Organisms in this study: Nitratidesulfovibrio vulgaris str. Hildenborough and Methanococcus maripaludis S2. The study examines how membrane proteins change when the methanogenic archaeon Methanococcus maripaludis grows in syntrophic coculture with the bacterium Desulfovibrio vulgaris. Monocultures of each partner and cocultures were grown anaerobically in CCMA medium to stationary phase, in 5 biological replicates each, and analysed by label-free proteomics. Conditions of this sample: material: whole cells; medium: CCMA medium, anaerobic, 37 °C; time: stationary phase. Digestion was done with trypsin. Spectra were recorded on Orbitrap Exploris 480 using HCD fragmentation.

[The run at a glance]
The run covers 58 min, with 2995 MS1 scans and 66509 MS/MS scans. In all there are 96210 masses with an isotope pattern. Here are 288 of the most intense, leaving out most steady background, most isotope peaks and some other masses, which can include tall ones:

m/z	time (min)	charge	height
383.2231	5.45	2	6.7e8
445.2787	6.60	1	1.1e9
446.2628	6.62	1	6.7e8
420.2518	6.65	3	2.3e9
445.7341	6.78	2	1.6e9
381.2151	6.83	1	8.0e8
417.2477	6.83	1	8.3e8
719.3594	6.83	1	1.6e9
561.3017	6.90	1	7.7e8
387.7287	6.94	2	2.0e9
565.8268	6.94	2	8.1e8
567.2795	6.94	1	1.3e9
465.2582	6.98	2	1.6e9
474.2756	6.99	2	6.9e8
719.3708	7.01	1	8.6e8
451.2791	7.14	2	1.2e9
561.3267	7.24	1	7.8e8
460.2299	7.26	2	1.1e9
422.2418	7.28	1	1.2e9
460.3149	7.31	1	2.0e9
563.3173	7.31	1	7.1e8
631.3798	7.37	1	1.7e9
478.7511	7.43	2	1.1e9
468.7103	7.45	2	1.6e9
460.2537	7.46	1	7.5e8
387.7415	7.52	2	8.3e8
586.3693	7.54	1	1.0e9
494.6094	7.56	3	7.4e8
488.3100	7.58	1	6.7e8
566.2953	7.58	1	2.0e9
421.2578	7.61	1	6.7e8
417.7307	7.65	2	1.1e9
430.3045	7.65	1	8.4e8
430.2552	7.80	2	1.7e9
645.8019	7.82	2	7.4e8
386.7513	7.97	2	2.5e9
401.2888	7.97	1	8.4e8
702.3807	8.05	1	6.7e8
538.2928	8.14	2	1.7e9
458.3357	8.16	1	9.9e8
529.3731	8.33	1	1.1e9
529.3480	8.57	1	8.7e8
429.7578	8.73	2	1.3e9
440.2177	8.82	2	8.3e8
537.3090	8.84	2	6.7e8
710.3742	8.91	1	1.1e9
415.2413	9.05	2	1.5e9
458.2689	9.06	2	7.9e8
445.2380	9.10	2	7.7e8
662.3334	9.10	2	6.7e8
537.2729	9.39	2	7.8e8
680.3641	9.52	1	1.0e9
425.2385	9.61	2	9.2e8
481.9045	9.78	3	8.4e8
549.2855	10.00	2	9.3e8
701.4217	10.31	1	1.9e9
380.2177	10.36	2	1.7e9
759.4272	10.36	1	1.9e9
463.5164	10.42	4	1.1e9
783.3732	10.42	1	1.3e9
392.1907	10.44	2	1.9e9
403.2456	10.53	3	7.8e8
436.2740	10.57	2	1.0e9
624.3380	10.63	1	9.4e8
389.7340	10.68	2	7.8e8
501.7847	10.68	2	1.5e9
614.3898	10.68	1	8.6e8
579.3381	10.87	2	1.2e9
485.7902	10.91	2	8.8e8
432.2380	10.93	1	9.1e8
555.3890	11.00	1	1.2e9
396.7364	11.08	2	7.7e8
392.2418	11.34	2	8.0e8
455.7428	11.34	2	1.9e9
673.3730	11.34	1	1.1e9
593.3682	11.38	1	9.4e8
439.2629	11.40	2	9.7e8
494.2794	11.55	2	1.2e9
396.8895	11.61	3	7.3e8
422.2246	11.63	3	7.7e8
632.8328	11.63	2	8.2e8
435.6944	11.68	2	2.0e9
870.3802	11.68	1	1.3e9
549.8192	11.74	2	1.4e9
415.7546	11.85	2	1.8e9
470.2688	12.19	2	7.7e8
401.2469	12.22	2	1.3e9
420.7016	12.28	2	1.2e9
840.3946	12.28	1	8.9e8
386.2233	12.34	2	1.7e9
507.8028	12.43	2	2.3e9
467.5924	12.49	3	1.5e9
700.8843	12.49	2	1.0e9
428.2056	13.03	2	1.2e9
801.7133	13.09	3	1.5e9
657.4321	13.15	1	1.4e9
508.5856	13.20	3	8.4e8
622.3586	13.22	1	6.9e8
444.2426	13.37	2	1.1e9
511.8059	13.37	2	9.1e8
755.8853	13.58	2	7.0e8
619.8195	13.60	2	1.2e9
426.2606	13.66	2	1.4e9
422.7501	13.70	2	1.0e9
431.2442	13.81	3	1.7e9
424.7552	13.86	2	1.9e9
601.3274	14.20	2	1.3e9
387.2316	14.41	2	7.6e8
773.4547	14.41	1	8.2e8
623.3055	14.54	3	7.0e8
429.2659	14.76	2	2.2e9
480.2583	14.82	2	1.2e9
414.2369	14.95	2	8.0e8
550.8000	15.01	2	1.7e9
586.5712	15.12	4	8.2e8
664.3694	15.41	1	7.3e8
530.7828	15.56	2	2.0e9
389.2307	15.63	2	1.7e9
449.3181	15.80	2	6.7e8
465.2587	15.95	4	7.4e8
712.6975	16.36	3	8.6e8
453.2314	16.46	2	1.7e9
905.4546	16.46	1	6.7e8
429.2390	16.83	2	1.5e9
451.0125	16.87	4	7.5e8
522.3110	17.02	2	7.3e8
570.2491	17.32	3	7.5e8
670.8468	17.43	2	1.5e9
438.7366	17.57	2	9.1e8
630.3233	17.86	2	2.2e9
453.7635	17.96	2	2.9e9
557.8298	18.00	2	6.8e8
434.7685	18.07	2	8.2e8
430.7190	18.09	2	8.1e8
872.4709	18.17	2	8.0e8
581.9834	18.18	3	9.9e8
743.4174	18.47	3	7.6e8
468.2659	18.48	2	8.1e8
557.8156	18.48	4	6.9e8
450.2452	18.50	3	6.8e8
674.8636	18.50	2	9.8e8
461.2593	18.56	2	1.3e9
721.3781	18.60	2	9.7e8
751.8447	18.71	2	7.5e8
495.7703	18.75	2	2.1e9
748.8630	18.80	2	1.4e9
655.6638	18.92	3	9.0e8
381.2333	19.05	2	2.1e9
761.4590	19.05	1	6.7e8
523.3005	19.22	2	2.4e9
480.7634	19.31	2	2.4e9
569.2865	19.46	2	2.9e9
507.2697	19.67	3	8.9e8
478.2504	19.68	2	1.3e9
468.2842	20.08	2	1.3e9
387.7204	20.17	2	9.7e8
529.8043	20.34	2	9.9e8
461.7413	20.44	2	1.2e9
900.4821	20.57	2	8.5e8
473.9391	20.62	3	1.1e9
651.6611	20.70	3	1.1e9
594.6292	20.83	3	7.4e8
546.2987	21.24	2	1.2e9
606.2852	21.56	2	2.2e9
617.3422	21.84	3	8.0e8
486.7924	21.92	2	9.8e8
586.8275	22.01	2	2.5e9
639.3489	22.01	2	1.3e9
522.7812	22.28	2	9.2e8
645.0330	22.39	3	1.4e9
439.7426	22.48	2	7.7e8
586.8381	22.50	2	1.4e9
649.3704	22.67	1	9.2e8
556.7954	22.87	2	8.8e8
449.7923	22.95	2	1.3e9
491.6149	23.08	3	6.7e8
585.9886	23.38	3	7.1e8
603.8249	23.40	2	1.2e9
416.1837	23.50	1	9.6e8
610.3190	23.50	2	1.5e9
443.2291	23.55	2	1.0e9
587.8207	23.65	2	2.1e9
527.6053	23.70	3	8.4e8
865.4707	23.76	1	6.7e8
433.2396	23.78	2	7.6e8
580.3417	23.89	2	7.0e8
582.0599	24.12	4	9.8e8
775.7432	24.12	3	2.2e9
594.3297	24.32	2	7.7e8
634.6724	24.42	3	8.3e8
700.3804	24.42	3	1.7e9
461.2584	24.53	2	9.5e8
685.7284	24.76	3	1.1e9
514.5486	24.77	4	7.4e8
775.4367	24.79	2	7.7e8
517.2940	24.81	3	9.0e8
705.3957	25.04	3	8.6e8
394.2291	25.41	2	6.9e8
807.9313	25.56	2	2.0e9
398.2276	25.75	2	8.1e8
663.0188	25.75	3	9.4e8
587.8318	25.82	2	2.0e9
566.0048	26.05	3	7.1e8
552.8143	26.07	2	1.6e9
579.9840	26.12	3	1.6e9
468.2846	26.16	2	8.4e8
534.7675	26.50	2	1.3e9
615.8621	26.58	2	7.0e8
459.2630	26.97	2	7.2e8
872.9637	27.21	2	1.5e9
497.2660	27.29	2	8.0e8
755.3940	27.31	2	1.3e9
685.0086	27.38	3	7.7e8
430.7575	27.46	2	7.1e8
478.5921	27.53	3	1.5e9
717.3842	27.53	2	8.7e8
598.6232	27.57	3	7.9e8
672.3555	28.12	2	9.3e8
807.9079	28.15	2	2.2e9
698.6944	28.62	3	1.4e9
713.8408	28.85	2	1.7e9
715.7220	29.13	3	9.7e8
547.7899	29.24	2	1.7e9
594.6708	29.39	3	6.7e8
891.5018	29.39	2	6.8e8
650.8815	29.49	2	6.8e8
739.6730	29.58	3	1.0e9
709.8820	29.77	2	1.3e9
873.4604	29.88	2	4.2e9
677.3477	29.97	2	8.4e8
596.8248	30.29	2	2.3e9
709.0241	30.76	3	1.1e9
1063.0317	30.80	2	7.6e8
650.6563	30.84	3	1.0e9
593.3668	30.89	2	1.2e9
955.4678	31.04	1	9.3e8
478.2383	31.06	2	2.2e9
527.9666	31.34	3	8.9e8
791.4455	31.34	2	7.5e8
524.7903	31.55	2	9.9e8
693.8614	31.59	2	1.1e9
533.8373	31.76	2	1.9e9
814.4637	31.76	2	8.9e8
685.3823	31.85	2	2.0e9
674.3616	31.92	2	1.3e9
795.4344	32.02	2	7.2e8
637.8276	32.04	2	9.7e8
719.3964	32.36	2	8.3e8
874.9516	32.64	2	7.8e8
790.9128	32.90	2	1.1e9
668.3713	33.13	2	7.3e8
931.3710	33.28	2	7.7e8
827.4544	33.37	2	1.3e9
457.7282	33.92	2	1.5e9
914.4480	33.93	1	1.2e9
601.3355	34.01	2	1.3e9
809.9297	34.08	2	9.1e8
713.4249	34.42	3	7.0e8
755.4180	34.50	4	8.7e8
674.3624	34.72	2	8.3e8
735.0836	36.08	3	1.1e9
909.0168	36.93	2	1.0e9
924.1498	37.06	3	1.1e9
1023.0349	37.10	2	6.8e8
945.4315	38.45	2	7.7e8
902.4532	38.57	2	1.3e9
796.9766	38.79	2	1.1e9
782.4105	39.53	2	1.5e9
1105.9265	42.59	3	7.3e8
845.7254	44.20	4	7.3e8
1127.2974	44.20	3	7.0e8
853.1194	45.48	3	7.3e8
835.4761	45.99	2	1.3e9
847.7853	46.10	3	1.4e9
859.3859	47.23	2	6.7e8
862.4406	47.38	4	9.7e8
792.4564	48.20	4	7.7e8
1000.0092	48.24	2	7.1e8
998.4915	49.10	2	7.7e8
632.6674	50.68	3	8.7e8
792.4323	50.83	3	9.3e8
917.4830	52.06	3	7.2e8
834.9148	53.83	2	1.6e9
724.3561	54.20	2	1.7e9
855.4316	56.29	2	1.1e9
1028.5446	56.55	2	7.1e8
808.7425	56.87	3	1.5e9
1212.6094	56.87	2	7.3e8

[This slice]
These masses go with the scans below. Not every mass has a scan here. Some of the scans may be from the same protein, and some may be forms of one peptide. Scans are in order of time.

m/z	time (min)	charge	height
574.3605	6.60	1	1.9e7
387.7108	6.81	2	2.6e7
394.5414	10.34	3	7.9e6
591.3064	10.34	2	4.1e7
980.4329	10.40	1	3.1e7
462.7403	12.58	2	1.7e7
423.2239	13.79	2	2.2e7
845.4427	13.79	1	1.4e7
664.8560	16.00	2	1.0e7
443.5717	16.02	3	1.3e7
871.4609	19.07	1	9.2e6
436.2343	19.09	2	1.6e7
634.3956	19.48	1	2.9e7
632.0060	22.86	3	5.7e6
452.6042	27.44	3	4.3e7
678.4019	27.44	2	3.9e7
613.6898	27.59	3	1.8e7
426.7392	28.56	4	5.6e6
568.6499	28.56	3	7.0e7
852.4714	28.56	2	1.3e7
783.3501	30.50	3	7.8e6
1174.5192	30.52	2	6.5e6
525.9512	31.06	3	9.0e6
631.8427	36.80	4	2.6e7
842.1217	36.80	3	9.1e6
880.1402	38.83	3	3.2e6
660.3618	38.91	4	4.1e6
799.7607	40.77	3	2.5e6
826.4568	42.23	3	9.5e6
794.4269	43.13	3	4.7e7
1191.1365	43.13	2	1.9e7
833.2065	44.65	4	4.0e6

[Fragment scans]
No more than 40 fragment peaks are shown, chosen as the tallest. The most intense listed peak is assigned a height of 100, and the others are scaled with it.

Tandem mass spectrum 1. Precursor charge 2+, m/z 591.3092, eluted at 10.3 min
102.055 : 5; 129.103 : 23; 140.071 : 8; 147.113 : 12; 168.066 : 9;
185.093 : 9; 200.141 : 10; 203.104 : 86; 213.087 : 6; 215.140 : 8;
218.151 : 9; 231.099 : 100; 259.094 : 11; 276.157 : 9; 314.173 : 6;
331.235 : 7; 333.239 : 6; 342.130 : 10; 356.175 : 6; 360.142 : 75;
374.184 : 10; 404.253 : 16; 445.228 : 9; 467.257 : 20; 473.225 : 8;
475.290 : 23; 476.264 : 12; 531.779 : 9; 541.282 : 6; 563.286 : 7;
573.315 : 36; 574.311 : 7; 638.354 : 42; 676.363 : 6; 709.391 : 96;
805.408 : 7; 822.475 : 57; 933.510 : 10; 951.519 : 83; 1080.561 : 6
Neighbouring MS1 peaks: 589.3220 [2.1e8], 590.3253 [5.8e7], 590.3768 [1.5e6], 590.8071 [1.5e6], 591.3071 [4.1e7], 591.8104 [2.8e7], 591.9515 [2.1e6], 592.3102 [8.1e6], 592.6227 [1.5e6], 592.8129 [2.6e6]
Assignment: TEEIAYAKEK
Estimated confidence: confident, 99%
Could also be: nothing close
Protein: Argininosuccinate synthase (argG, P61527, Methanococcus maripaludis)
Assignments: 102.055 imm. E; 129.103 y1-18; 147.113 y1; 200.141 int. AK; 203.104 a2; 213.087 b2-18; 231.099 b2; 259.094 int. EE; 276.157 y2; 314.173 int. EIA; 342.130 b3-18; 360.142 b3; 404.253 y3; 445.228 a4; 467.257 y8-18^2; 473.225 b4; 475.290 y4; 476.264 y8^2; 531.779 y9-18^2; 638.354 y5; 709.391 y6; 822.475 y7; 933.510 y8-18; 951.519 y8; 1080.561 y9

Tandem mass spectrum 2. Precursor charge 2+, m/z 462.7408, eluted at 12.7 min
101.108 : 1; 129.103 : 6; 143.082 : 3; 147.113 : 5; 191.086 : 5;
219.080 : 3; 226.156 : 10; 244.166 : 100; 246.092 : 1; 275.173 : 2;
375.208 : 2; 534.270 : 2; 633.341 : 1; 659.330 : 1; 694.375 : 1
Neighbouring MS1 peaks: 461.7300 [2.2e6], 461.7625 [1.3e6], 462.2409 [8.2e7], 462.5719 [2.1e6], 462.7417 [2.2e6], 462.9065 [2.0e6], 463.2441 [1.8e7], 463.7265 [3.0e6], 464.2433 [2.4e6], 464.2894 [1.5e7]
Assignment: TEEIAYAK
Estimated confidence: fairly confident, 90%
Could also be: nothing close
Protein: Argininosuccinate synthase (argG, P61527, Methanococcus maripaludis)
Assignments: 101.108 imm. K; 129.103 y1-18; 147.113 y1; 694.375 y6

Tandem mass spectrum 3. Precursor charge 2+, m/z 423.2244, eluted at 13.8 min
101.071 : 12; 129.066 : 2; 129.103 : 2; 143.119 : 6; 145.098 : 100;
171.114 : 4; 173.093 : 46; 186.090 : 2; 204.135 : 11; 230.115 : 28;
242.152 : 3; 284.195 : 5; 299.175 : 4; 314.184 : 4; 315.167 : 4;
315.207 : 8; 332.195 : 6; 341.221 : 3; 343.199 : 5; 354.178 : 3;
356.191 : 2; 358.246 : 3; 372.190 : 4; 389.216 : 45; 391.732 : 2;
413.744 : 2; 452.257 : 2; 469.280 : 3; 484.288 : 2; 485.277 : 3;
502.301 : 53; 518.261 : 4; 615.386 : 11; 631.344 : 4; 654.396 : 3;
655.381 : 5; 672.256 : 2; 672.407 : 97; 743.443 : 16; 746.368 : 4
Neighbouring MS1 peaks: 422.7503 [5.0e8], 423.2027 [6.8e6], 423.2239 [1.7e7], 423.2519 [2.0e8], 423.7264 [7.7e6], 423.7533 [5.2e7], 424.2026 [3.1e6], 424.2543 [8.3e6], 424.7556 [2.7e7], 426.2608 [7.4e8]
Assignment: VDIVEDR
Estimated confidence: fairly confident, 85%
Could also be: VDIEVDR (doubtful, 5%)
The order of two neighbouring residues is in doubt.
Protein: Argininosuccinate synthase (argG, P61527, Methanococcus maripaludis)
Assignments, assuming the first: 518.261 y4; 631.344 y5; 746.368 y6
Probable co-eluting peptide: TAGLLGQGK, charge 2, m/z 422.75; its peaks: 173.093 b2; 204.135 y2; 230.115 b3; 332.195 y3; 343.199 b4; 389.216 y4; 502.301 y5; 615.386 y6; 672.407 y7; 743.443 y8

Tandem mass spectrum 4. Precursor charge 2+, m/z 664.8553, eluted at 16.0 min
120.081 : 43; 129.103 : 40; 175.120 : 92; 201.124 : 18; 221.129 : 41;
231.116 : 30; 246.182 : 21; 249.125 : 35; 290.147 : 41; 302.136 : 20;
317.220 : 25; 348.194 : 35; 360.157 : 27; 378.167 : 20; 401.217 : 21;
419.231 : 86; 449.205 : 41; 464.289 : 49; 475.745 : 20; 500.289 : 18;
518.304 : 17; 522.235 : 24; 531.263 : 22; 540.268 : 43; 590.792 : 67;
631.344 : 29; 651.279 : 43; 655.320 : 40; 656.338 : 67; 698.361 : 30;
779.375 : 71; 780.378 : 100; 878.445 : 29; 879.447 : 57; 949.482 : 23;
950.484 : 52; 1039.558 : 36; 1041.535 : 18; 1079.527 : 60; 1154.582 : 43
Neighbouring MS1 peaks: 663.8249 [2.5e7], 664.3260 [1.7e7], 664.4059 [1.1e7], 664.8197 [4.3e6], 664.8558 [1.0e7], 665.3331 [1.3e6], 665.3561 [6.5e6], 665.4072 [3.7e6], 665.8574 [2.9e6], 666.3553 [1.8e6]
Assignment: NGVGRVDIVEDR
Estimated confidence: fairly confident, 90%
Could also be: nothing close
Protein: Argininosuccinate synthase (argG, P61527, Methanococcus maripaludis)
Assignments: 175.120 y1; 290.147 y2; 631.344 y5; 656.338 precursor-17^2; 698.361 b7; 1039.558 b10; 1041.535 y9-17; 1154.582 b11
Probable co-eluting peptide: FTEAVKEMTDR, charge 2, m/z 663.83; its peaks: 249.125 b2; 378.167 b3; 449.205 b4; 522.235 y4; 651.279 y5; 779.375 y6; 878.445 y7; 949.482 y8

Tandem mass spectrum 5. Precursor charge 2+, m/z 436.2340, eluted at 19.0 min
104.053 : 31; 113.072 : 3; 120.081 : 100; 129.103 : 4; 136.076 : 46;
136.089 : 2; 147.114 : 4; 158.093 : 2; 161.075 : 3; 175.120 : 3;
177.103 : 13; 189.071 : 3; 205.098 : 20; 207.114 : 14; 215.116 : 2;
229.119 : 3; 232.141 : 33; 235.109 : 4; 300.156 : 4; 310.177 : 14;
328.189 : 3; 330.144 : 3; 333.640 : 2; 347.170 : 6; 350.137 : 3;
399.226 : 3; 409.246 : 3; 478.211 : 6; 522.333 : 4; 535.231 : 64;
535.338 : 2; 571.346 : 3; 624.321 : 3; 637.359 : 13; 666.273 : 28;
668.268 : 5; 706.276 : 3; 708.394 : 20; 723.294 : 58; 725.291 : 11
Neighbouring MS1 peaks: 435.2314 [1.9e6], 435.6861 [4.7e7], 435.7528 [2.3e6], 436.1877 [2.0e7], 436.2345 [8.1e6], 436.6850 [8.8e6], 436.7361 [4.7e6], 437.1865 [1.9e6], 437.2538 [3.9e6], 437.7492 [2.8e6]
Assignment: YADLVYK
Estimated confidence: confident, 99%
Could also be: nothing close
Protein: Argininosuccinate synthase (argG, P61527, Methanococcus maripaludis)
Assignments: 129.103 y1-18; 136.076 imm. Y; 147.114 y1; 207.114 a2; 235.109 b2; 300.156 int. ADL; 310.177 y2; 328.189 int. DLV; 350.137 b3; 399.226 int. ADLV; 409.246 y3; 522.333 y4; 637.359 y5; 708.394 y6
Probable co-eluting peptide: FGMGMDGR, charge 2, m/z 435.69; its peaks: 175.120 y1; 205.098 b2; 232.141 y2; 347.170 y3; 478.211 y4; 535.231 y5; 666.273 y6; 723.294 y7

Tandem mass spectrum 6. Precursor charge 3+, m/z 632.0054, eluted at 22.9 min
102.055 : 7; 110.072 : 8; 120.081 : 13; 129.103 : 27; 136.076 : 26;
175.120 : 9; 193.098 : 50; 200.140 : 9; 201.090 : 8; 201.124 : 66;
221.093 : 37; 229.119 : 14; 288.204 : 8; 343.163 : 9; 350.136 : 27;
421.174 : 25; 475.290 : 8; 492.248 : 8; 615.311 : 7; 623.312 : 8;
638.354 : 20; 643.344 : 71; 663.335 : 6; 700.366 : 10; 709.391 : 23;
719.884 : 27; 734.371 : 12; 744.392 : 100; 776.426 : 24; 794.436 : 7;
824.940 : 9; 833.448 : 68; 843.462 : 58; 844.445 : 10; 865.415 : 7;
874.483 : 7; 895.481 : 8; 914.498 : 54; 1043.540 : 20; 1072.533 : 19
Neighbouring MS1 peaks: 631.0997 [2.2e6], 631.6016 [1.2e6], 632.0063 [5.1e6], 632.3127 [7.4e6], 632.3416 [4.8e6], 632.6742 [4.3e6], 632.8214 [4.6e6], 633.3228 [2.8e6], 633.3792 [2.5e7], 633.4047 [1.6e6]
Compared with scan 1, the neutral mass is about 712.39 Da heavier. The peaks in common include scan 1's y4, y5 and y6. Moved by the same mass: scan 1's b3 to 1072.533 (b9 here).
Assignment: DLNLTRTEEIAYAKEK
Estimated confidence: fairly confident, 90%
Could also be: nothing close
Protein: Argininosuccinate synthase (argG, P61527, Methanococcus maripaludis)
Assignments: 102.055 imm. E; 129.103 y1-18; 136.076 imm. Y; 201.124 a2; 229.119 b2; 343.163 b3; 475.290 y4; 492.248 int. YAKE; 638.354 y5; 709.391 y6; 719.884 y12^2; 776.426 y13^2; 824.940 y14-17^2; 833.448 y14^2; 1072.533 b9
Probable co-eluting peptide: GYEAVTPEELR, charge 2, m/z 632.32; its peaks: 175.120 y1; 221.093 b2; 288.204 y2; 350.136 b3; 421.174 b4; 643.344 y5; 744.392 y6; 843.462 y7; 914.498 y8; 1043.540 y9

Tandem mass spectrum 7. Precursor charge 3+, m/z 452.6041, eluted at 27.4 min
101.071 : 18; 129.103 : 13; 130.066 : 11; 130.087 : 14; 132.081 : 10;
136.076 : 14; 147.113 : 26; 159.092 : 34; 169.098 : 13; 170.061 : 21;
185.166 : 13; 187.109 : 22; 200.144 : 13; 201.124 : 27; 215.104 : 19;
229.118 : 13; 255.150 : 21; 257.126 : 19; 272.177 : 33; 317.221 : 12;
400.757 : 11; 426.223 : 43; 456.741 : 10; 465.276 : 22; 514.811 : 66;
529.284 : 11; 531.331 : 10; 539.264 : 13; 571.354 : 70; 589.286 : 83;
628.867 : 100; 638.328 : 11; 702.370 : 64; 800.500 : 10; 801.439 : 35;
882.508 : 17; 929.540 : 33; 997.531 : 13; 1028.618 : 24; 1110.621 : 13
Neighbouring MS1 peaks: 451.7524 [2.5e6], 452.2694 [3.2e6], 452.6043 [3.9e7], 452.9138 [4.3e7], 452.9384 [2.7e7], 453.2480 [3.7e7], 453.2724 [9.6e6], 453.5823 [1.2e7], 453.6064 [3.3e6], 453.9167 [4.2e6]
Assignment: VDIVEDRVLGLK
Estimated confidence: confident, 99%
Could also be: nothing close
Protein: Argininosuccinate synthase (argG, P61527, Methanococcus maripaludis)
Assignments: 129.103 y1-18; 130.087 y1-17; 147.113 y1; 187.109 a2; 201.124 int. DI-28; 215.104 b2; 229.118 int. DI; 317.221 y3; 400.757 y7^2; 465.276 y8^2; 514.811 y9^2; 571.354 y10^2; 628.867 y11^2; 800.500 y7; 929.540 y8; 1028.618 y9
Probable co-eluting peptide: WLGAQVLYGHGR, charge 3, m/z 452.91; its peaks: 426.223 y4; 589.286 y5; 702.370 y6; 801.439 y7

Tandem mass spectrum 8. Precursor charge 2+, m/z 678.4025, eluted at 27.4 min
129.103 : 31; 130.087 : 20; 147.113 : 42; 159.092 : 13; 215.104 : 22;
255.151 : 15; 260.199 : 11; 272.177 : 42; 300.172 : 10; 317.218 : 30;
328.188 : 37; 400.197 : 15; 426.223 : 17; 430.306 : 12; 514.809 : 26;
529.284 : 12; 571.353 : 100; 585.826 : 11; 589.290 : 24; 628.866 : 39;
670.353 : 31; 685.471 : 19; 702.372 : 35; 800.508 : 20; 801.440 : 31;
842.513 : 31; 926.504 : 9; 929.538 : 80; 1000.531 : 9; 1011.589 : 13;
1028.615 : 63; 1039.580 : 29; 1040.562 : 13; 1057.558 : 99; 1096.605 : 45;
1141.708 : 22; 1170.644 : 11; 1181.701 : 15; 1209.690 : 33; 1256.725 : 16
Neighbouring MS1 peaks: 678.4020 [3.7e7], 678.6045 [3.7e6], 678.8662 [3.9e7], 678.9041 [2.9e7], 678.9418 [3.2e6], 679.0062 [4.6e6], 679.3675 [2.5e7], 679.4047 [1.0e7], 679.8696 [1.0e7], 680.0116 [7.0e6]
Same neutral mass as scan 7, at another charge and at about the same time. The peaks in common include scan 7's y1, y3, y7, y8, y9, y9^2, y10^2 and y11^2.
Assignment: VDIVEDRVLGLK
Estimated confidence: confident, 99%
Could also be: nothing close
Protein: Argininosuccinate synthase (argG, P61527, Methanococcus maripaludis)
Assignments: 129.103 y1-18; 130.087 y1-17; 147.113 y1; 215.104 b2; 260.199 y2; 317.218 y3; 328.188 b3; 430.306 y4; 514.809 y9^2; 571.353 y10^2; 628.866 y11^2; 685.471 y6; 800.508 y7; 926.504 b8; 929.538 y8; 1011.589 y9-17; 1028.615 y9; 1039.580 b9; 1096.605 b10; 1141.708 y10; 1181.701 a11; 1209.690 b11; 1256.725 y11
Probable co-eluting peptide: WLGAQVLYGHGR, charge 2, m/z 678.87; its peaks: 300.172 b2; 426.223 y4; 589.290 y5; 702.372 y6; 801.440 y7; 1000.531 y9; 1057.558 y10; 1170.644 y11

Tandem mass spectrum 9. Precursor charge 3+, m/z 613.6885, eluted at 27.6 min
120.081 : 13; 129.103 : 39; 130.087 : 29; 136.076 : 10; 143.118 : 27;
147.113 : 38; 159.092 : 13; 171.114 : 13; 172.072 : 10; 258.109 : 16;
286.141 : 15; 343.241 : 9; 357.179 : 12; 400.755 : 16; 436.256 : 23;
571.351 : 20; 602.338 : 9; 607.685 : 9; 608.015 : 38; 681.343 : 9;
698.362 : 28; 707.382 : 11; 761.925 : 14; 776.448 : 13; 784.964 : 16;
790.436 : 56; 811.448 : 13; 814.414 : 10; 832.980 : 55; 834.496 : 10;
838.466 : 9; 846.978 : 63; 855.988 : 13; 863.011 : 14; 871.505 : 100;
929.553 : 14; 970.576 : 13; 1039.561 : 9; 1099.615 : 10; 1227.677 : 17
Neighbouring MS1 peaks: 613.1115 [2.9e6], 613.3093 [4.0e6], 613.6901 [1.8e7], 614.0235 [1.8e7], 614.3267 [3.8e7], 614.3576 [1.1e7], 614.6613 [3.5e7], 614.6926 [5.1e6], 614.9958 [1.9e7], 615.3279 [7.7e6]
Relative to scan 7, the neutral mass is about 483.25 Da heavier. Shared peaks include scan 7's y1, y7^2, y8 and y10^2. Moved by the same mass: scan 7's b2 to 698.362 (b7 here).
Assignment: NGVGRVDIVEDRVLGLK
Estimated confidence: confident, 99%
Could also be: nothing close
Protein: Argininosuccinate synthase (argG, P61527, Methanococcus maripaludis)
Assignments: 129.103 y1-18; 130.087 y1-17; 147.113 y1; 172.072 b2; 343.241 y6^2; 400.755 y7^2; 571.351 y10^2; 607.685 precursor-18^3; 608.015 precursor-17^3; 698.362 b7; 761.925 b14^2; 776.448 y14-17^2; 784.964 y14^2; 790.436 b15^2; 811.448 b8; 834.496 y15^2; 838.466 b16-17^2; 846.978 b16^2; 863.011 y16^2; 929.553 y8; 1039.561 b10
Probable co-eluting peptide: AVDAAWGAEVPSAAEKLR, charge 3, m/z 614.33; its peaks: 171.114 b2; 286.141 b3; 357.179 b4; 871.505 y8; 970.576 y9; 1099.615 y10; 1227.677 y12

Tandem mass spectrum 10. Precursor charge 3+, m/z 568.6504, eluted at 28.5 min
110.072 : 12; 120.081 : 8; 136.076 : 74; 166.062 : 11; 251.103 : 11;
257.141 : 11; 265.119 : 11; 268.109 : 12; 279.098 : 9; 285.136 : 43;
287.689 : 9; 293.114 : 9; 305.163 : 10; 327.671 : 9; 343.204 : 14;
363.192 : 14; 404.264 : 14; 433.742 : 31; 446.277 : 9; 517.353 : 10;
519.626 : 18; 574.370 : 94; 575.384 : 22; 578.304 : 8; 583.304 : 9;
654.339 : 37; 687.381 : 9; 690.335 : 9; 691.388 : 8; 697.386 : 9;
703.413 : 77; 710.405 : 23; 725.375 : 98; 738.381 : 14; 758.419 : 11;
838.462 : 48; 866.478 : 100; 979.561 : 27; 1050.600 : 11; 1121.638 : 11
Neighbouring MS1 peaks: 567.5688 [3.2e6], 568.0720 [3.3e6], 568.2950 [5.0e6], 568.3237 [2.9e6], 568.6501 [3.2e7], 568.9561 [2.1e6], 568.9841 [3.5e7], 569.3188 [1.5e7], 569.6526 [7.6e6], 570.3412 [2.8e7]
Assignment: FHGLQAAIYEGLTRK
Estimated confidence: confident, 99%
Could also be: nothing close
Protein: Argininosuccinate synthase (argG, P61527, Methanococcus maripaludis)
Assignments: 110.072 imm. H; 120.081 imm. F; 136.076 imm. Y; 257.141 a2; 265.119 int. YE-28; 285.136 b2; 287.689 y5^2; 293.114 int. YE; 327.671 b6^2; 343.204 y6-18^2; 363.192 b7^2; 404.264 y3; 433.742 y7^2; 517.353 y4; 519.626 y14^3; 574.370 y5; 583.304 b5; 654.339 b6; 697.386 a7; 703.413 y6; 710.405 y13^2; 725.375 b7; 838.462 b8; 866.478 y7; 979.561 y8; 1050.600 y9; 1121.638 y10

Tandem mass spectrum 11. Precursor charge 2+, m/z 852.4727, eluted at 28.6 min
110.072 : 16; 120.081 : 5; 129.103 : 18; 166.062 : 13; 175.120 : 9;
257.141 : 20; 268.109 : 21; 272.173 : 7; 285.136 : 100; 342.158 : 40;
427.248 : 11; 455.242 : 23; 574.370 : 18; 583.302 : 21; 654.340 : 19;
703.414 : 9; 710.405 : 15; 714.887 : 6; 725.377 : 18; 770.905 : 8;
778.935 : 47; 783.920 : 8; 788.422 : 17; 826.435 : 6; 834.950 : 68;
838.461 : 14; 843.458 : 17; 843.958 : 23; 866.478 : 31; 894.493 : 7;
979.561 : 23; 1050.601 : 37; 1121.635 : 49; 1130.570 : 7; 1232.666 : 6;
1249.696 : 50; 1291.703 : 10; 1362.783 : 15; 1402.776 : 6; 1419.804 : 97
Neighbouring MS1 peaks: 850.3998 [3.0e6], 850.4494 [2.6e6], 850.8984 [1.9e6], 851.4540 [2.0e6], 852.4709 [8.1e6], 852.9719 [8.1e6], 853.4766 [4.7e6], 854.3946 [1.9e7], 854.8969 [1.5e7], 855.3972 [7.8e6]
Same neutral mass as scan 10, in a different charge state and at about the same time. The peaks in common include that scan's b8, y5, y6, y7, y8, y9, y10 and y13^2.
Assignment: FHGLQAAIYEGLTRK
Estimated confidence: confident, 99%
Could also be: nothing close
Protein: Argininosuccinate synthase (argG, P61527, Methanococcus maripaludis)
Assignments: 110.072 imm. H; 120.081 imm. F; 129.103 y1-18; 257.141 a2; 285.136 b2; 342.158 b3; 427.248 a4; 455.242 b4; 574.370 y5; 583.302 b5; 654.340 b6; 703.414 y6; 710.405 y13^2; 725.377 b7; 770.905 b14-17^2; 778.935 y14^2; 838.461 b8; 843.458 precursor-18^2; 843.958 precursor-17^2; 866.478 y7; 979.561 y8; 1050.601 y9; 1121.635 y10; 1130.570 b10; 1232.666 y11-17; 1249.696 y11; 1362.783 y12; 1402.776 y13-17; 1419.804 y13

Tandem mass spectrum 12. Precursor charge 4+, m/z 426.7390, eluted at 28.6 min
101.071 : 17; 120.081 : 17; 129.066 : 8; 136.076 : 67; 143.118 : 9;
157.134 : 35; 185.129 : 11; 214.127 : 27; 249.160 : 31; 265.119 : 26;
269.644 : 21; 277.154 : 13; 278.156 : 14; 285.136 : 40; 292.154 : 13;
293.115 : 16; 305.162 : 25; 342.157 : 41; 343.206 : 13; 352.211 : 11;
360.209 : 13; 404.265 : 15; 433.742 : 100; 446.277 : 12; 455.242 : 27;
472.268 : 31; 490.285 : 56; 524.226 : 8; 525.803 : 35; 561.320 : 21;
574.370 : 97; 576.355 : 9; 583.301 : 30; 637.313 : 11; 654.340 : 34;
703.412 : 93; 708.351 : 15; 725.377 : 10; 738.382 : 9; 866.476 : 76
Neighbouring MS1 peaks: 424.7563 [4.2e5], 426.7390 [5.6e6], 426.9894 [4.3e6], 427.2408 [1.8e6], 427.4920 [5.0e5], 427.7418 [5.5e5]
The same neutral mass as scan 10, at another charge and at about the same time. The peaks in common include that scan's b5, b6, b7, y3, y5, y6, y7 and y7^2.
Assignment: FHGLQAAIYEGLTRK
Estimated confidence: confident, 99%
Could also be: nothing close
Protein: Argininosuccinate synthase (argG, P61527, Methanococcus maripaludis)
Assignments: 101.071 imm. Q; 120.081 imm. F; 136.076 imm. Y; 157.134 int. AI-28; 185.129 int. AI; 249.160 int. IY-28; 265.119 int. YE-28; 277.154 int. IY; 285.136 b2; 292.154 b5^2; 293.115 int. YE; 342.157 b3; 343.206 y6-18^2; 352.211 y6^2; 404.265 y3; 433.742 y7^2; 455.242 b4; 490.285 y8^2; 525.803 y9^2; 561.320 y10^2; 574.370 y5; 583.301 b5; 637.313 b6-17; 654.340 b6; 703.412 y6; 708.351 b7-17; 725.377 b7; 866.476 y7

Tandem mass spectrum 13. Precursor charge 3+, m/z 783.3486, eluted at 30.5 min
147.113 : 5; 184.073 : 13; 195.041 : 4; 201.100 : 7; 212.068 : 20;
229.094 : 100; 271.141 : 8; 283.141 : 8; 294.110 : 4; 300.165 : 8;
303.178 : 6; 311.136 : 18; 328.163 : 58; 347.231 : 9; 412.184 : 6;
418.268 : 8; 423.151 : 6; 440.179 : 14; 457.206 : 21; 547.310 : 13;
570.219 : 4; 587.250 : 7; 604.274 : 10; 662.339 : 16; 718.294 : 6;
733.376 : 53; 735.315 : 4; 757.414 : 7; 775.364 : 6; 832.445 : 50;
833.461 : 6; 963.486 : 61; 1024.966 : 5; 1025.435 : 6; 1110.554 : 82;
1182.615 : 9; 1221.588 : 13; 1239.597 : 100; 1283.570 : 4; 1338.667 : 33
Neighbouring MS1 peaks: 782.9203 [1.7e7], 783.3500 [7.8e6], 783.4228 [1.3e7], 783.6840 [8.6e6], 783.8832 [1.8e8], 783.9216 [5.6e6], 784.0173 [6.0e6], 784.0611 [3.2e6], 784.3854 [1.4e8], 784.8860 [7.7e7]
Assignment: DAIYNEEMVSFENKEMDQR
Estimated confidence: tentative, 60%
Could also be: none of these (tentative, 40%)
Protein: Argininosuccinate synthase (argG, P61527, Methanococcus maripaludis), if the peptide is right
Assignments: 303.178 y2; 1283.570 y10
Probable co-eluting peptide: NNVEFMVADEASLK, charge 2, m/z 783.88; its peaks: 147.113 y1; 229.094 b2; 328.163 b3; 347.231 y3; 418.268 y4; 457.206 b4; 547.310 y5; 604.274 b5; 662.339 y6; 733.376 y7; 735.315 b6; 832.445 y8; 963.486 y9; 1110.554 y10; 1239.597 y11; 1338.667 y12

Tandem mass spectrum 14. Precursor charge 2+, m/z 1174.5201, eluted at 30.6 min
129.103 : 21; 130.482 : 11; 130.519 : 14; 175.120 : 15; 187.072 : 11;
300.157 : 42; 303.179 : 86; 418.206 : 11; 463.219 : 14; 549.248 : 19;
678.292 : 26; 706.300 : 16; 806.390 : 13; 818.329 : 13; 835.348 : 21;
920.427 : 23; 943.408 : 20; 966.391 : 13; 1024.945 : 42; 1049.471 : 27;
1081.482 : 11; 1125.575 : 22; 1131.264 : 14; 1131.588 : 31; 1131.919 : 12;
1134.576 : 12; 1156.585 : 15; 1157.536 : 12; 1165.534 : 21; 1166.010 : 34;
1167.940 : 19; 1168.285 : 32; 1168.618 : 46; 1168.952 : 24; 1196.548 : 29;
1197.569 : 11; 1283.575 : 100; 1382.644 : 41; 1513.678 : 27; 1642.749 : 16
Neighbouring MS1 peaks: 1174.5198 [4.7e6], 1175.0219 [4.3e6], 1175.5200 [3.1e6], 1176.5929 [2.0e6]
Assignment: DAIYNEEMVSFENKEMDQR
Estimated confidence: confident, 99%
Could also be: nothing close
Protein: Argininosuccinate synthase (argG, P61527, Methanococcus maripaludis)
Assignments: 175.120 y1; 187.072 b2; 300.157 b3; 303.179 y2; 418.206 y3; 463.219 b4; 549.248 y4; 678.292 y5; 706.300 b6; 806.390 y6; 818.329 b7-17; 835.348 b7; 920.427 y7; 943.408 y15^2; 966.391 b8; 1024.945 y16^2; 1049.471 y8; 1081.482 y17^2; 1166.010 precursor-17^2; 1196.548 y9; 1283.575 y10; 1382.644 y11; 1513.678 y12; 1642.749 y13

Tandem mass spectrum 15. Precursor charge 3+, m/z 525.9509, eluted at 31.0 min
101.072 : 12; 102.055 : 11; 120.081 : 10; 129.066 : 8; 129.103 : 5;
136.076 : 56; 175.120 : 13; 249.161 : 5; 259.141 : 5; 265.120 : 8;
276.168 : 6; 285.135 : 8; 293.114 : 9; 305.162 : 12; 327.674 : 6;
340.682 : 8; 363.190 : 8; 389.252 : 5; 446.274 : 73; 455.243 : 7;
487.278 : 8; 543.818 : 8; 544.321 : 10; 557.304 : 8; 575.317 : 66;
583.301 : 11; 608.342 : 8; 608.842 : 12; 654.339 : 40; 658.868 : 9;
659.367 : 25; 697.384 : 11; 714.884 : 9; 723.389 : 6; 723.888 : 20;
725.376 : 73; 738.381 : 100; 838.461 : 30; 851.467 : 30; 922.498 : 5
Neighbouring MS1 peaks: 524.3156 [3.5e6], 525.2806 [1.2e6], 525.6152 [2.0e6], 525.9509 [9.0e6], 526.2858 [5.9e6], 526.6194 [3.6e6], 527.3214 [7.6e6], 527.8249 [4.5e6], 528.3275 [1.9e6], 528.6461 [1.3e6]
Against scan 12, the neutral mass is about 128.10 Da lighter. Shared peaks include scan 12's b2, b4, b5, b6 and b7. Shifted by that mass: scan 12's y3 to 276.168 (y2 here), y5 to 446.274 (y4 here), y6 to 575.317 (y5 here), y7 to 738.381 (y6 here).
Assignment: FHGLQAAIYEGLTR
Estimated confidence: confident, 99%
Could also be: nothing close
Protein: Argininosuccinate synthase (argG, P61527, Methanococcus maripaludis)
Assignments: 101.072 imm. Q; 102.055 imm. E; 120.081 imm. F; 136.076 imm. Y; 175.120 y1; 259.141 y2-17; 265.120 int. YE-28; 276.168 y2; 285.135 b2; 293.114 int. YE; 327.674 b6^2; 363.190 b7^2; 389.252 y3; 446.274 y4; 455.243 b4; 557.304 y5-18; 575.317 y5; 583.301 b5; 608.842 y11-18^2; 654.339 b6; 697.384 a7; 714.884 y13^2; 725.376 b7; 738.381 y6; 838.461 b8; 851.467 y7; 922.498 y8

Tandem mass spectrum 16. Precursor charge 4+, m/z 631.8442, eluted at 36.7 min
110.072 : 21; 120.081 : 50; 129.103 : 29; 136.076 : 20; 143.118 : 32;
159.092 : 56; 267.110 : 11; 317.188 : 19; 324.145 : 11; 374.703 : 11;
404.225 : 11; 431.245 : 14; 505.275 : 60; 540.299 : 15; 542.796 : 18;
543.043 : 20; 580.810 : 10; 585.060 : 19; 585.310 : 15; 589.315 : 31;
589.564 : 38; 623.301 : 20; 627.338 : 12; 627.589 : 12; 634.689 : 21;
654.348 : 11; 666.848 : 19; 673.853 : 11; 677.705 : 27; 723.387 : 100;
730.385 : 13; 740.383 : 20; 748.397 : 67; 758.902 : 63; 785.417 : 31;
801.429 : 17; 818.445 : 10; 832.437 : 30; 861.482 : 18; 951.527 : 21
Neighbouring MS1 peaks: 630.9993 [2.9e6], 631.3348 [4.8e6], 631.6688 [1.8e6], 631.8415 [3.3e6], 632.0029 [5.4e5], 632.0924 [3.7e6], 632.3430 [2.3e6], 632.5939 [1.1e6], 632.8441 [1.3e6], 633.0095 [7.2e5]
Assignment: GLWHEPLRLDLDAFIDKTQTR
Estimated confidence: confident, 99%
Could also be: nothing close
Protein: Argininosuccinate synthase (argG, P61527, Methanococcus maripaludis)
Assignments: 110.072 imm. H; 120.081 imm. F; 143.118 a2; 159.092 imm. W; 267.110 int. HE; 317.188 y5^2; 324.145 int. WH; 374.703 y6^2; 404.225 y3; 431.245 y7^2; 505.275 y4; 540.299 y9^2; 542.796 y18^4; 543.043 y18^4 13C; 589.315 y19^4; 589.564 y19^4 13C; 623.301 b5; 627.338 precursor-18^4; 627.589 precursor-17^4; 634.689 y16^3; 654.348 y11^2; 677.705 y17^3; 723.387 b12^2; 730.385 y6-18; 748.397 y6; 758.902 b13^2; 785.417 y19^3; 832.437 b14^2; 861.482 y7; 951.527 y16^2

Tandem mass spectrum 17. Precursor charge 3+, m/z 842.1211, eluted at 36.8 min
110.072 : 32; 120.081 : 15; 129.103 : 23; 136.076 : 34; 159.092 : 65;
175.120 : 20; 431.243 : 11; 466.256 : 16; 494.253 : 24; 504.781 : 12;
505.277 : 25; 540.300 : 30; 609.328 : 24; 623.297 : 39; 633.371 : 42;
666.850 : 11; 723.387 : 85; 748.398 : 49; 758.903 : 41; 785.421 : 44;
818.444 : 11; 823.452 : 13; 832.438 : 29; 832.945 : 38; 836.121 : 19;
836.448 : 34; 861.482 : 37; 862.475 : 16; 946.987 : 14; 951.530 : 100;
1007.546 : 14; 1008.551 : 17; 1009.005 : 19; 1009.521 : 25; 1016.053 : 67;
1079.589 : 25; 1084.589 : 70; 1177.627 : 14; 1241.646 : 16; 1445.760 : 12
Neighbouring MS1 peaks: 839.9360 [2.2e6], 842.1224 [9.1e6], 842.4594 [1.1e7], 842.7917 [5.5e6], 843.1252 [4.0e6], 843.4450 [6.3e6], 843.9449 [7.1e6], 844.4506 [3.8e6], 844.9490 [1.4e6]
Same neutral mass as scan 16, in a different charge state and at about the same time. The peaks in common include that scan's b14^2, y4, y6, y7, y7^2, y9^2, y16^2 and y19^3.
Assignment: GLWHEPLRLDLDAFIDKTQTR
Estimated confidence: confident, 99%
Could also be: nothing close
Protein: Argininosuccinate synthase (argG, P61527, Methanococcus maripaludis)
Assignments: 110.072 imm. H; 120.081 imm. F; 159.092 imm. W; 175.120 y1; 431.243 y7^2; 466.256 a4; 494.253 b4; 504.781 y8^2; 505.277 y4; 540.300 y9^2; 609.328 b10^2; 623.297 b5; 633.371 y5; 723.387 b12^2; 748.398 y6; 758.903 b13^2; 785.421 y19^3; 832.438 b14^2; 832.945 b14^2 13C; 836.121 precursor-18^3; 836.448 precursor-17^3; 861.482 y7; 951.530 y16^2; 1007.546 y17-17^2; 1008.551 y8; 1016.053 y17^2; 1079.589 y9; 1084.589 y18^2; 1177.627 y19^2; 1445.760 b12

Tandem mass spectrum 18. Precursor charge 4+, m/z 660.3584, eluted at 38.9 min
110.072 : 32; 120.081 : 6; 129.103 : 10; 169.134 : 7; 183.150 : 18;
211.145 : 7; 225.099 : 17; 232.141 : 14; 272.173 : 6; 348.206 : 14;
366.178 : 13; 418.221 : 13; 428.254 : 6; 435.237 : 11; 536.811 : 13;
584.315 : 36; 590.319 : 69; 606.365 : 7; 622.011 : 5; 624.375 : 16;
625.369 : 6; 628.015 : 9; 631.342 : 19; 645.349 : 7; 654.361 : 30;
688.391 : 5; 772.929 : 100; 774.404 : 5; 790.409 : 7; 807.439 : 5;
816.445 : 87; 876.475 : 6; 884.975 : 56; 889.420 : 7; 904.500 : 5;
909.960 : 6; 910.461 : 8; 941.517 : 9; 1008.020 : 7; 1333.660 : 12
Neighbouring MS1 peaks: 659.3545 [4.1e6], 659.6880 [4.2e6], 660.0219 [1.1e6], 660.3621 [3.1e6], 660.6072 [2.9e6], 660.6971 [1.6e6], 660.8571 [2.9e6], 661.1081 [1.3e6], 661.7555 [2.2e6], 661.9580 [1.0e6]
Assignment: EKGIPVPVDLEKPFSIDENLWGR
Estimated confidence: fairly confident, 90%
Could also be: nothing close
Protein: Argininosuccinate synthase (argG, P61527, Methanococcus maripaludis)
Assignments: 120.081 imm. F; 232.141 y2; 418.221 y3; 428.254 b4; 606.365 b6-18; 624.375 b6; 645.349 y5; 889.420 y7; 909.960 y15^2; 910.461 y15^2 13C; 1008.020 y17^2; 1333.660 y11

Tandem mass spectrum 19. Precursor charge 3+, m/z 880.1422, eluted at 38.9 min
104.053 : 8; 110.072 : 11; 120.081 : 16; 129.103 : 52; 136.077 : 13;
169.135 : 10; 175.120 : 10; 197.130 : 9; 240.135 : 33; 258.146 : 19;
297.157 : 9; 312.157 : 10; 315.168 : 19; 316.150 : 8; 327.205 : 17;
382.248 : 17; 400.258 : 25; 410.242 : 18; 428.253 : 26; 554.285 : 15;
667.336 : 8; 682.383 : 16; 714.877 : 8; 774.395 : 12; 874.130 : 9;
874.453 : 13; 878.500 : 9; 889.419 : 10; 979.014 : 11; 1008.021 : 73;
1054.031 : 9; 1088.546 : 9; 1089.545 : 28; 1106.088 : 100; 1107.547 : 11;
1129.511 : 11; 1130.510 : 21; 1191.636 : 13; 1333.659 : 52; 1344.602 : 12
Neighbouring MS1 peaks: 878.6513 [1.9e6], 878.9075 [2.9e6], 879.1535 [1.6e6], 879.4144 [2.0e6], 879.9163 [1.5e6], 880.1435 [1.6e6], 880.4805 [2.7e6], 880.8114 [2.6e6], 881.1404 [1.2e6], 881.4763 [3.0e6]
Same neutral mass as scan 18, in a different charge state and at about the same time. The peaks in common include scan 18's b4, y7, y11 and y17^2.
Assignment: EKGIPVPVDLEKPFSIDENLWGR
Estimated confidence: fairly confident, 90%
Could also be: nothing close
Protein: Argininosuccinate synthase (argG, P61527, Methanococcus maripaludis)
Assignments: 120.081 imm. F; 169.135 int. PV-28; 175.120 y1; 197.130 int. PV; 240.135 b2-18; 258.146 b2; 297.157 b3-18; 312.157 int. PVD; 315.168 b3; 316.150 int. SID; 400.258 a4; 410.242 b4-18; 428.253 b4; 554.285 int. PVDLE; 667.336 y11^2; 682.383 int. PVDLEK; 774.395 y6; 874.130 precursor-18^3; 874.453 precursor-17^3; 889.419 y7; 1008.021 y17^2; 1089.545 y9; 1106.088 y19^2; 1333.659 y11

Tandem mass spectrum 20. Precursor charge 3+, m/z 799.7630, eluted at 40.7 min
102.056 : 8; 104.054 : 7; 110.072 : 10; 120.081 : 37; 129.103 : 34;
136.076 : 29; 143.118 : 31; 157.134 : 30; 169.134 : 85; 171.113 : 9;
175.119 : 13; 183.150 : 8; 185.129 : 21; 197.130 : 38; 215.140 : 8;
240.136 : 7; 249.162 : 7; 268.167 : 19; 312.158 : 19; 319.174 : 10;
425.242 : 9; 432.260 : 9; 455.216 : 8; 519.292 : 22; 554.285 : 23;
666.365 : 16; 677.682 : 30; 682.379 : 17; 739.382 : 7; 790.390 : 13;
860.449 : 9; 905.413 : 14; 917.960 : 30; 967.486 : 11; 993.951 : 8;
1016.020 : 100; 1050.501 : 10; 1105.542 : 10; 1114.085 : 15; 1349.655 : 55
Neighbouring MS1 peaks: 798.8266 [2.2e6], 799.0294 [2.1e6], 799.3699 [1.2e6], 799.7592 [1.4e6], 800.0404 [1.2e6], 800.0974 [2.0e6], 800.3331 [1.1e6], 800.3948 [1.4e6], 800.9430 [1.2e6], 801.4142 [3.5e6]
Assignment: GIPVPVDLEKPFSIDENLW[Oxidation]GR
Estimated confidence: leaning, 70%
Could also be: none of these (doubtful, 30%)
Protein: Argininosuccinate synthase (argG, P61527, Methanococcus maripaludis), if the peptide is right
Assignments: 102.056 imm. E; 120.081 imm. F; 143.118 a2; 169.134 int. PV-28; 171.113 b2; 175.119 y1; 197.130 int. PV; 268.167 b3; 312.158 int. PVD; 425.242 int. PVDL; 554.285 int. PVDLE; 682.379 int. PVDLEK; 739.382 y12^2; 790.390 y6; 860.449 y14^2; 905.413 y7; 917.960 y15^2; 967.486 y16^2; 1016.020 y17^2; 1105.542 y9; 1114.085 y19^2; 1349.655 y11

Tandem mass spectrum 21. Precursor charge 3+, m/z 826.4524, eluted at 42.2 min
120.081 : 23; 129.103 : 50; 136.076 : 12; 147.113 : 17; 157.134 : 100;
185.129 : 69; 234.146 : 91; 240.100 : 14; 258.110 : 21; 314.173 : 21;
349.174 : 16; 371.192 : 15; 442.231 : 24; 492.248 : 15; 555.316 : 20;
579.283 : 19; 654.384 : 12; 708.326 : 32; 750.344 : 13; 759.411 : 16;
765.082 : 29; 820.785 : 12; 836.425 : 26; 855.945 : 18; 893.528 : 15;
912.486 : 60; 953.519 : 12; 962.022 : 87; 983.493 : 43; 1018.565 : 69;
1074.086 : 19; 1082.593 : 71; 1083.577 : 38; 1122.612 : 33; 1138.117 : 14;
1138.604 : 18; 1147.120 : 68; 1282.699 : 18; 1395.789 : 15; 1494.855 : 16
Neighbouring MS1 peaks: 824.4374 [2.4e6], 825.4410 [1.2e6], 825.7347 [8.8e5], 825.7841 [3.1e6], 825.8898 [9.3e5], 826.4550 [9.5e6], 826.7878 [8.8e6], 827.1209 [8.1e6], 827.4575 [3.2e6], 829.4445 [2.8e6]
Assignment: ALEQLVLTREELVFKEMVDSK
Estimated confidence: confident, 99%
Could also be: nothing close
Protein: Argininosuccinate synthase (argG, P61527, Methanococcus maripaludis)
Assignments: 120.081 imm. F; 129.103 y1-18; 147.113 y1; 157.134 a2; 185.129 b2; 234.146 y2; 240.100 int. EQ-18; 258.110 int. EQ; 314.173 b3; 349.174 y3; 371.192 int. LEQ; 442.231 b4; 492.248 y8^2; 555.316 b5; 579.283 y5; 654.384 b6; 708.326 y6; 765.082 y19^3; 836.425 y7; 855.945 y14^2; 912.486 y15^2; 962.022 y16^2; 983.493 y8; 1018.565 y17^2; 1074.086 y18-17^2; 1082.593 y18^2; 1122.612 b19^2; 1138.117 y19-18^2; 1138.604 y19-17^2; 1147.120 y19^2; 1282.699 b11; 1395.789 b12; 1494.855 b13

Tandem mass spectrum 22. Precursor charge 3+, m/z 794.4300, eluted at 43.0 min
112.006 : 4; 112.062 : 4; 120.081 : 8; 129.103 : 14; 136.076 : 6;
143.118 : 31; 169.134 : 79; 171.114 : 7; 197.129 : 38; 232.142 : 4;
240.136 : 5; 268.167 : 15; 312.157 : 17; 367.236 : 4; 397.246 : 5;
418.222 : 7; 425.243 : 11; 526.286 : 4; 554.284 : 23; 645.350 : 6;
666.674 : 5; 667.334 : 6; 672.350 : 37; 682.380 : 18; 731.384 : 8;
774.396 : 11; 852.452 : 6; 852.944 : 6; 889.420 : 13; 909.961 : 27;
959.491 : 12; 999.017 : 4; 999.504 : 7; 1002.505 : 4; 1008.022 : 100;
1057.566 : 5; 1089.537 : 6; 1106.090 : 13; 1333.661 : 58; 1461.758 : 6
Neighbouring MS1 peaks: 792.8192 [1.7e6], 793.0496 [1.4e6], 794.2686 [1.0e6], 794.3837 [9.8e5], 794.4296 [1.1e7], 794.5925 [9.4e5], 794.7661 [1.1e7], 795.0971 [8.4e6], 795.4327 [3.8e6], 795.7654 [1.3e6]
Compared with scan 18, this peptide measures about 257.14 Da lighter. Shared peaks include that scan's y2, y3, y5, y7, y11, y15^2 and y17^2. Shifted by that mass: scan 18's b4 to 171.114 (b2 here), b6 to 367.236 (b4 here).
Assignment: GIPVPVDLEKPFSIDENLWGR
Estimated confidence: confident, 99%
Could also be: nothing close
Protein: Argininosuccinate synthase (argG, P61527, Methanococcus maripaludis)
Assignments: 120.081 imm. F; 143.118 a2; 169.134 int. PV-28; 171.114 b2; 197.129 int. PV; 232.142 y2; 268.167 b3; 312.157 int. PVD; 367.236 b4; 418.222 y3; 425.243 int. PVDL; 554.284 int. PVDLE; 645.350 y5; 667.334 y11^2; 682.380 int. PVDLEK; 731.384 y12^2; 774.396 y6; 852.452 y14^2; 889.420 y7; 909.961 y15^2; 959.491 y16^2; 999.017 y17-18^2; 999.504 y17-17^2; 1002.505 y8; 1008.022 y17^2; 1057.566 y18^2; 1089.537 y9; 1106.090 y19^2; 1333.661 y11; 1461.758 y12

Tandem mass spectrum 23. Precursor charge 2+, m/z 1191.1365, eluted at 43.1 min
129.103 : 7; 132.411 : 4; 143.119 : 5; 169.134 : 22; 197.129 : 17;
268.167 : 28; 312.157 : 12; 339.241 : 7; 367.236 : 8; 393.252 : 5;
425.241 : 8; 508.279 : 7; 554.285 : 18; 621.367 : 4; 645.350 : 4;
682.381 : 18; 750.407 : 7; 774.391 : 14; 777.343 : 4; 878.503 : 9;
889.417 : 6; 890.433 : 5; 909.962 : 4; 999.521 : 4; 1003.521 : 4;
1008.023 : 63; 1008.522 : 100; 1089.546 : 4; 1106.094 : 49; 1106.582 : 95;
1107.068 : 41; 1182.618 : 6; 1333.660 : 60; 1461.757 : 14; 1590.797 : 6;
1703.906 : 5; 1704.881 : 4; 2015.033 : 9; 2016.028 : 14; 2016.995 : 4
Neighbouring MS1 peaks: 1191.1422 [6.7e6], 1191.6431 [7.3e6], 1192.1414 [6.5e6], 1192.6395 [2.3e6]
Same neutral mass as scan 22, in a different charge state and at about the same time. Shared peaks include scan 22's y6, y7, y9, y11, y12, y15^2, y17^2 and y19^2.
Assignment: GIPVPVDLEKPFSIDENLWGR
Estimated confidence: confident, 99%
Could also be: nothing close
Protein: Argininosuccinate synthase (argG, P61527, Methanococcus maripaludis)
Assignments: 143.119 a2; 169.134 int. PV-28; 197.129 int. PV; 268.167 b3; 312.157 int. PVD; 339.241 a4; 367.236 b4; 393.252 int. PVPV; 425.241 int. PVDL; 508.279 int. PVPVD; 554.285 int. PVDLE; 621.367 int. PVPVDL; 645.350 y5; 682.381 int. PVDLEK; 774.391 y6; 889.417 y7; 909.962 y15^2; 999.521 y17-17^2; 1008.023 y17^2; 1008.522 y17^2 13C; 1089.546 y9; 1106.094 y19^2; 1182.618 precursor-17^2; 1333.660 y11; 1461.757 y12; 1590.797 y13; 1703.906 y14; 2015.033 y17; 2016.028 y17 13C

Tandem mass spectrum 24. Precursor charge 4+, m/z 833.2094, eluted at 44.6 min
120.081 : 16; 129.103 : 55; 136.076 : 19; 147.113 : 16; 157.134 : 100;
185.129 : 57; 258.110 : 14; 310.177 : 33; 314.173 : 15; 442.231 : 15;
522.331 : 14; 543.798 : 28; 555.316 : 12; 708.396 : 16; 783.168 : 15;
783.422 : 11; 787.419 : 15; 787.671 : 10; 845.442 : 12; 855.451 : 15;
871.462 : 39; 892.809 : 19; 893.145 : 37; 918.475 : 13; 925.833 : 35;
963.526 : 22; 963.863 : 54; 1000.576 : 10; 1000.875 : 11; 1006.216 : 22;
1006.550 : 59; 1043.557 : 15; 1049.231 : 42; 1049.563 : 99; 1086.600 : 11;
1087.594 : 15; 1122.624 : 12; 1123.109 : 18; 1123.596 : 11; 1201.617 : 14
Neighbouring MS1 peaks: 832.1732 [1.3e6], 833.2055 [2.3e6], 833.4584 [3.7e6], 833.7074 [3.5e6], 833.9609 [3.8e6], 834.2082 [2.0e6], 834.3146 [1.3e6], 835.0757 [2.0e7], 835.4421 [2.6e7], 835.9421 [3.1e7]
Against scan 21, the neutral mass is about 852.47 Da heavier. Recurring here: that scan's b2, b3, b4, b5 and y1. Shifted by that mass, divided by the ion's charge: scan 21's y2 to 1086.600 (y9 here), y8^2 to 918.475 (y15^2 here), y19^3 to 1049.231 (y26^3 here).
Assignment: ALEQLVLTREELVFKEMVDSKYADLVYK
Estimated confidence: fairly confident, 90%
Could also be: nothing close
Protein: Argininosuccinate synthase (argG, P61527, Methanococcus maripaludis)
Assignments: 120.081 imm. F; 129.103 y1-18; 136.076 imm. Y; 147.113 y1; 157.134 a2; 185.129 b2; 258.110 int. EQ; 310.177 y2; 314.173 b3; 442.231 b4; 522.331 y4; 543.798 y9^2; 555.316 b5; 708.396 y6; 871.462 y7; 892.809 y22^3; 893.145 y22^3 13C; 918.475 y15^2; 925.833 y23^3; 963.526 y24^3; 963.863 y24^3 13C; 1006.216 y25^3; 1006.550 b17-18^2; 1049.231 y26^3; 1049.563 y26^3 13C; 1086.600 y9; 1201.617 y10

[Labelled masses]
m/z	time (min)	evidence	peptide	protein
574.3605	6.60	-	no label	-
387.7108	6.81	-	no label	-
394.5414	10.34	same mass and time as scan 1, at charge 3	TEEIAYAKEK	argG
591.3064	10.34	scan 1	TEEIAYAKEK	argG
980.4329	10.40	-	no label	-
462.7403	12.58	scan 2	TEEIAYAK	argG
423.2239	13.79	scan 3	VDIVEDR	argG
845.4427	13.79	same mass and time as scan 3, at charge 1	VDIVEDR	argG
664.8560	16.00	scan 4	NGVGRVDIVEDR	argG
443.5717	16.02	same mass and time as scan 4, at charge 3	NGVGRVDIVEDR	argG
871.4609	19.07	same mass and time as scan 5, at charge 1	YADLVYK	argG
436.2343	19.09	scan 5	YADLVYK	argG
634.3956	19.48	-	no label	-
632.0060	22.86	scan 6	DLNLTRTEEIAYAKEK	argG
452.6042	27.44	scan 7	VDIVEDRVLGLK	argG
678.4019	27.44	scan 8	VDIVEDRVLGLK	argG
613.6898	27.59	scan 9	NGVGRVDIVEDRVLGLK	argG
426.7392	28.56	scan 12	FHGLQAAIYEGLTRK	argG
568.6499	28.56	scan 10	FHGLQAAIYEGLTRK	argG
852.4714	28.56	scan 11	FHGLQAAIYEGLTRK	argG
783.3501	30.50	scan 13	DAIYNEEMVSFENKEMDQR (uncertain)	argG, if the peptide is right
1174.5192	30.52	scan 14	DAIYNEEMVSFENKEMDQR	argG
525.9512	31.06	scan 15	FHGLQAAIYEGLTR	argG
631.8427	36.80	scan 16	GLWHEPLRLDLDAFIDKTQTR	argG
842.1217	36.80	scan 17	GLWHEPLRLDLDAFIDKTQTR	argG
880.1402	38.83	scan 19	EKGIPVPVDLEKPFSIDENLWGR	argG
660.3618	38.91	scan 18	EKGIPVPVDLEKPFSIDENLWGR	argG
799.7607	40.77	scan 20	GIPVPVDLEKPFSIDENLW[Oxidation]GR (uncertain)	argG, if the peptide is right
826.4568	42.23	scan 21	ALEQLVLTREELVFKEMVDSK	argG
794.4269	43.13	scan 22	GIPVPVDLEKPFSIDENLWGR	argG
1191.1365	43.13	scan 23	GIPVPVDLEKPFSIDENLWGR	argG
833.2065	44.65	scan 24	ALEQLVLTREELVFKEMVDSKYADLVYK	argG

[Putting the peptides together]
- Scans 1, 2, 3, 4, 5, 6, 7, 8, 9, 10, 11, 12, 14, 15, 16, 17, 18, 19, 21, 22, 23 and 24: 16 peptides of Argininosuccinate synthase (argG, P61527, Methanococcus maripaludis). These scans cover residues 147-183, 251-267, 286-334, 357-375 and 383-397 of its 397 residues. Scans 13 and 20 may belong here too.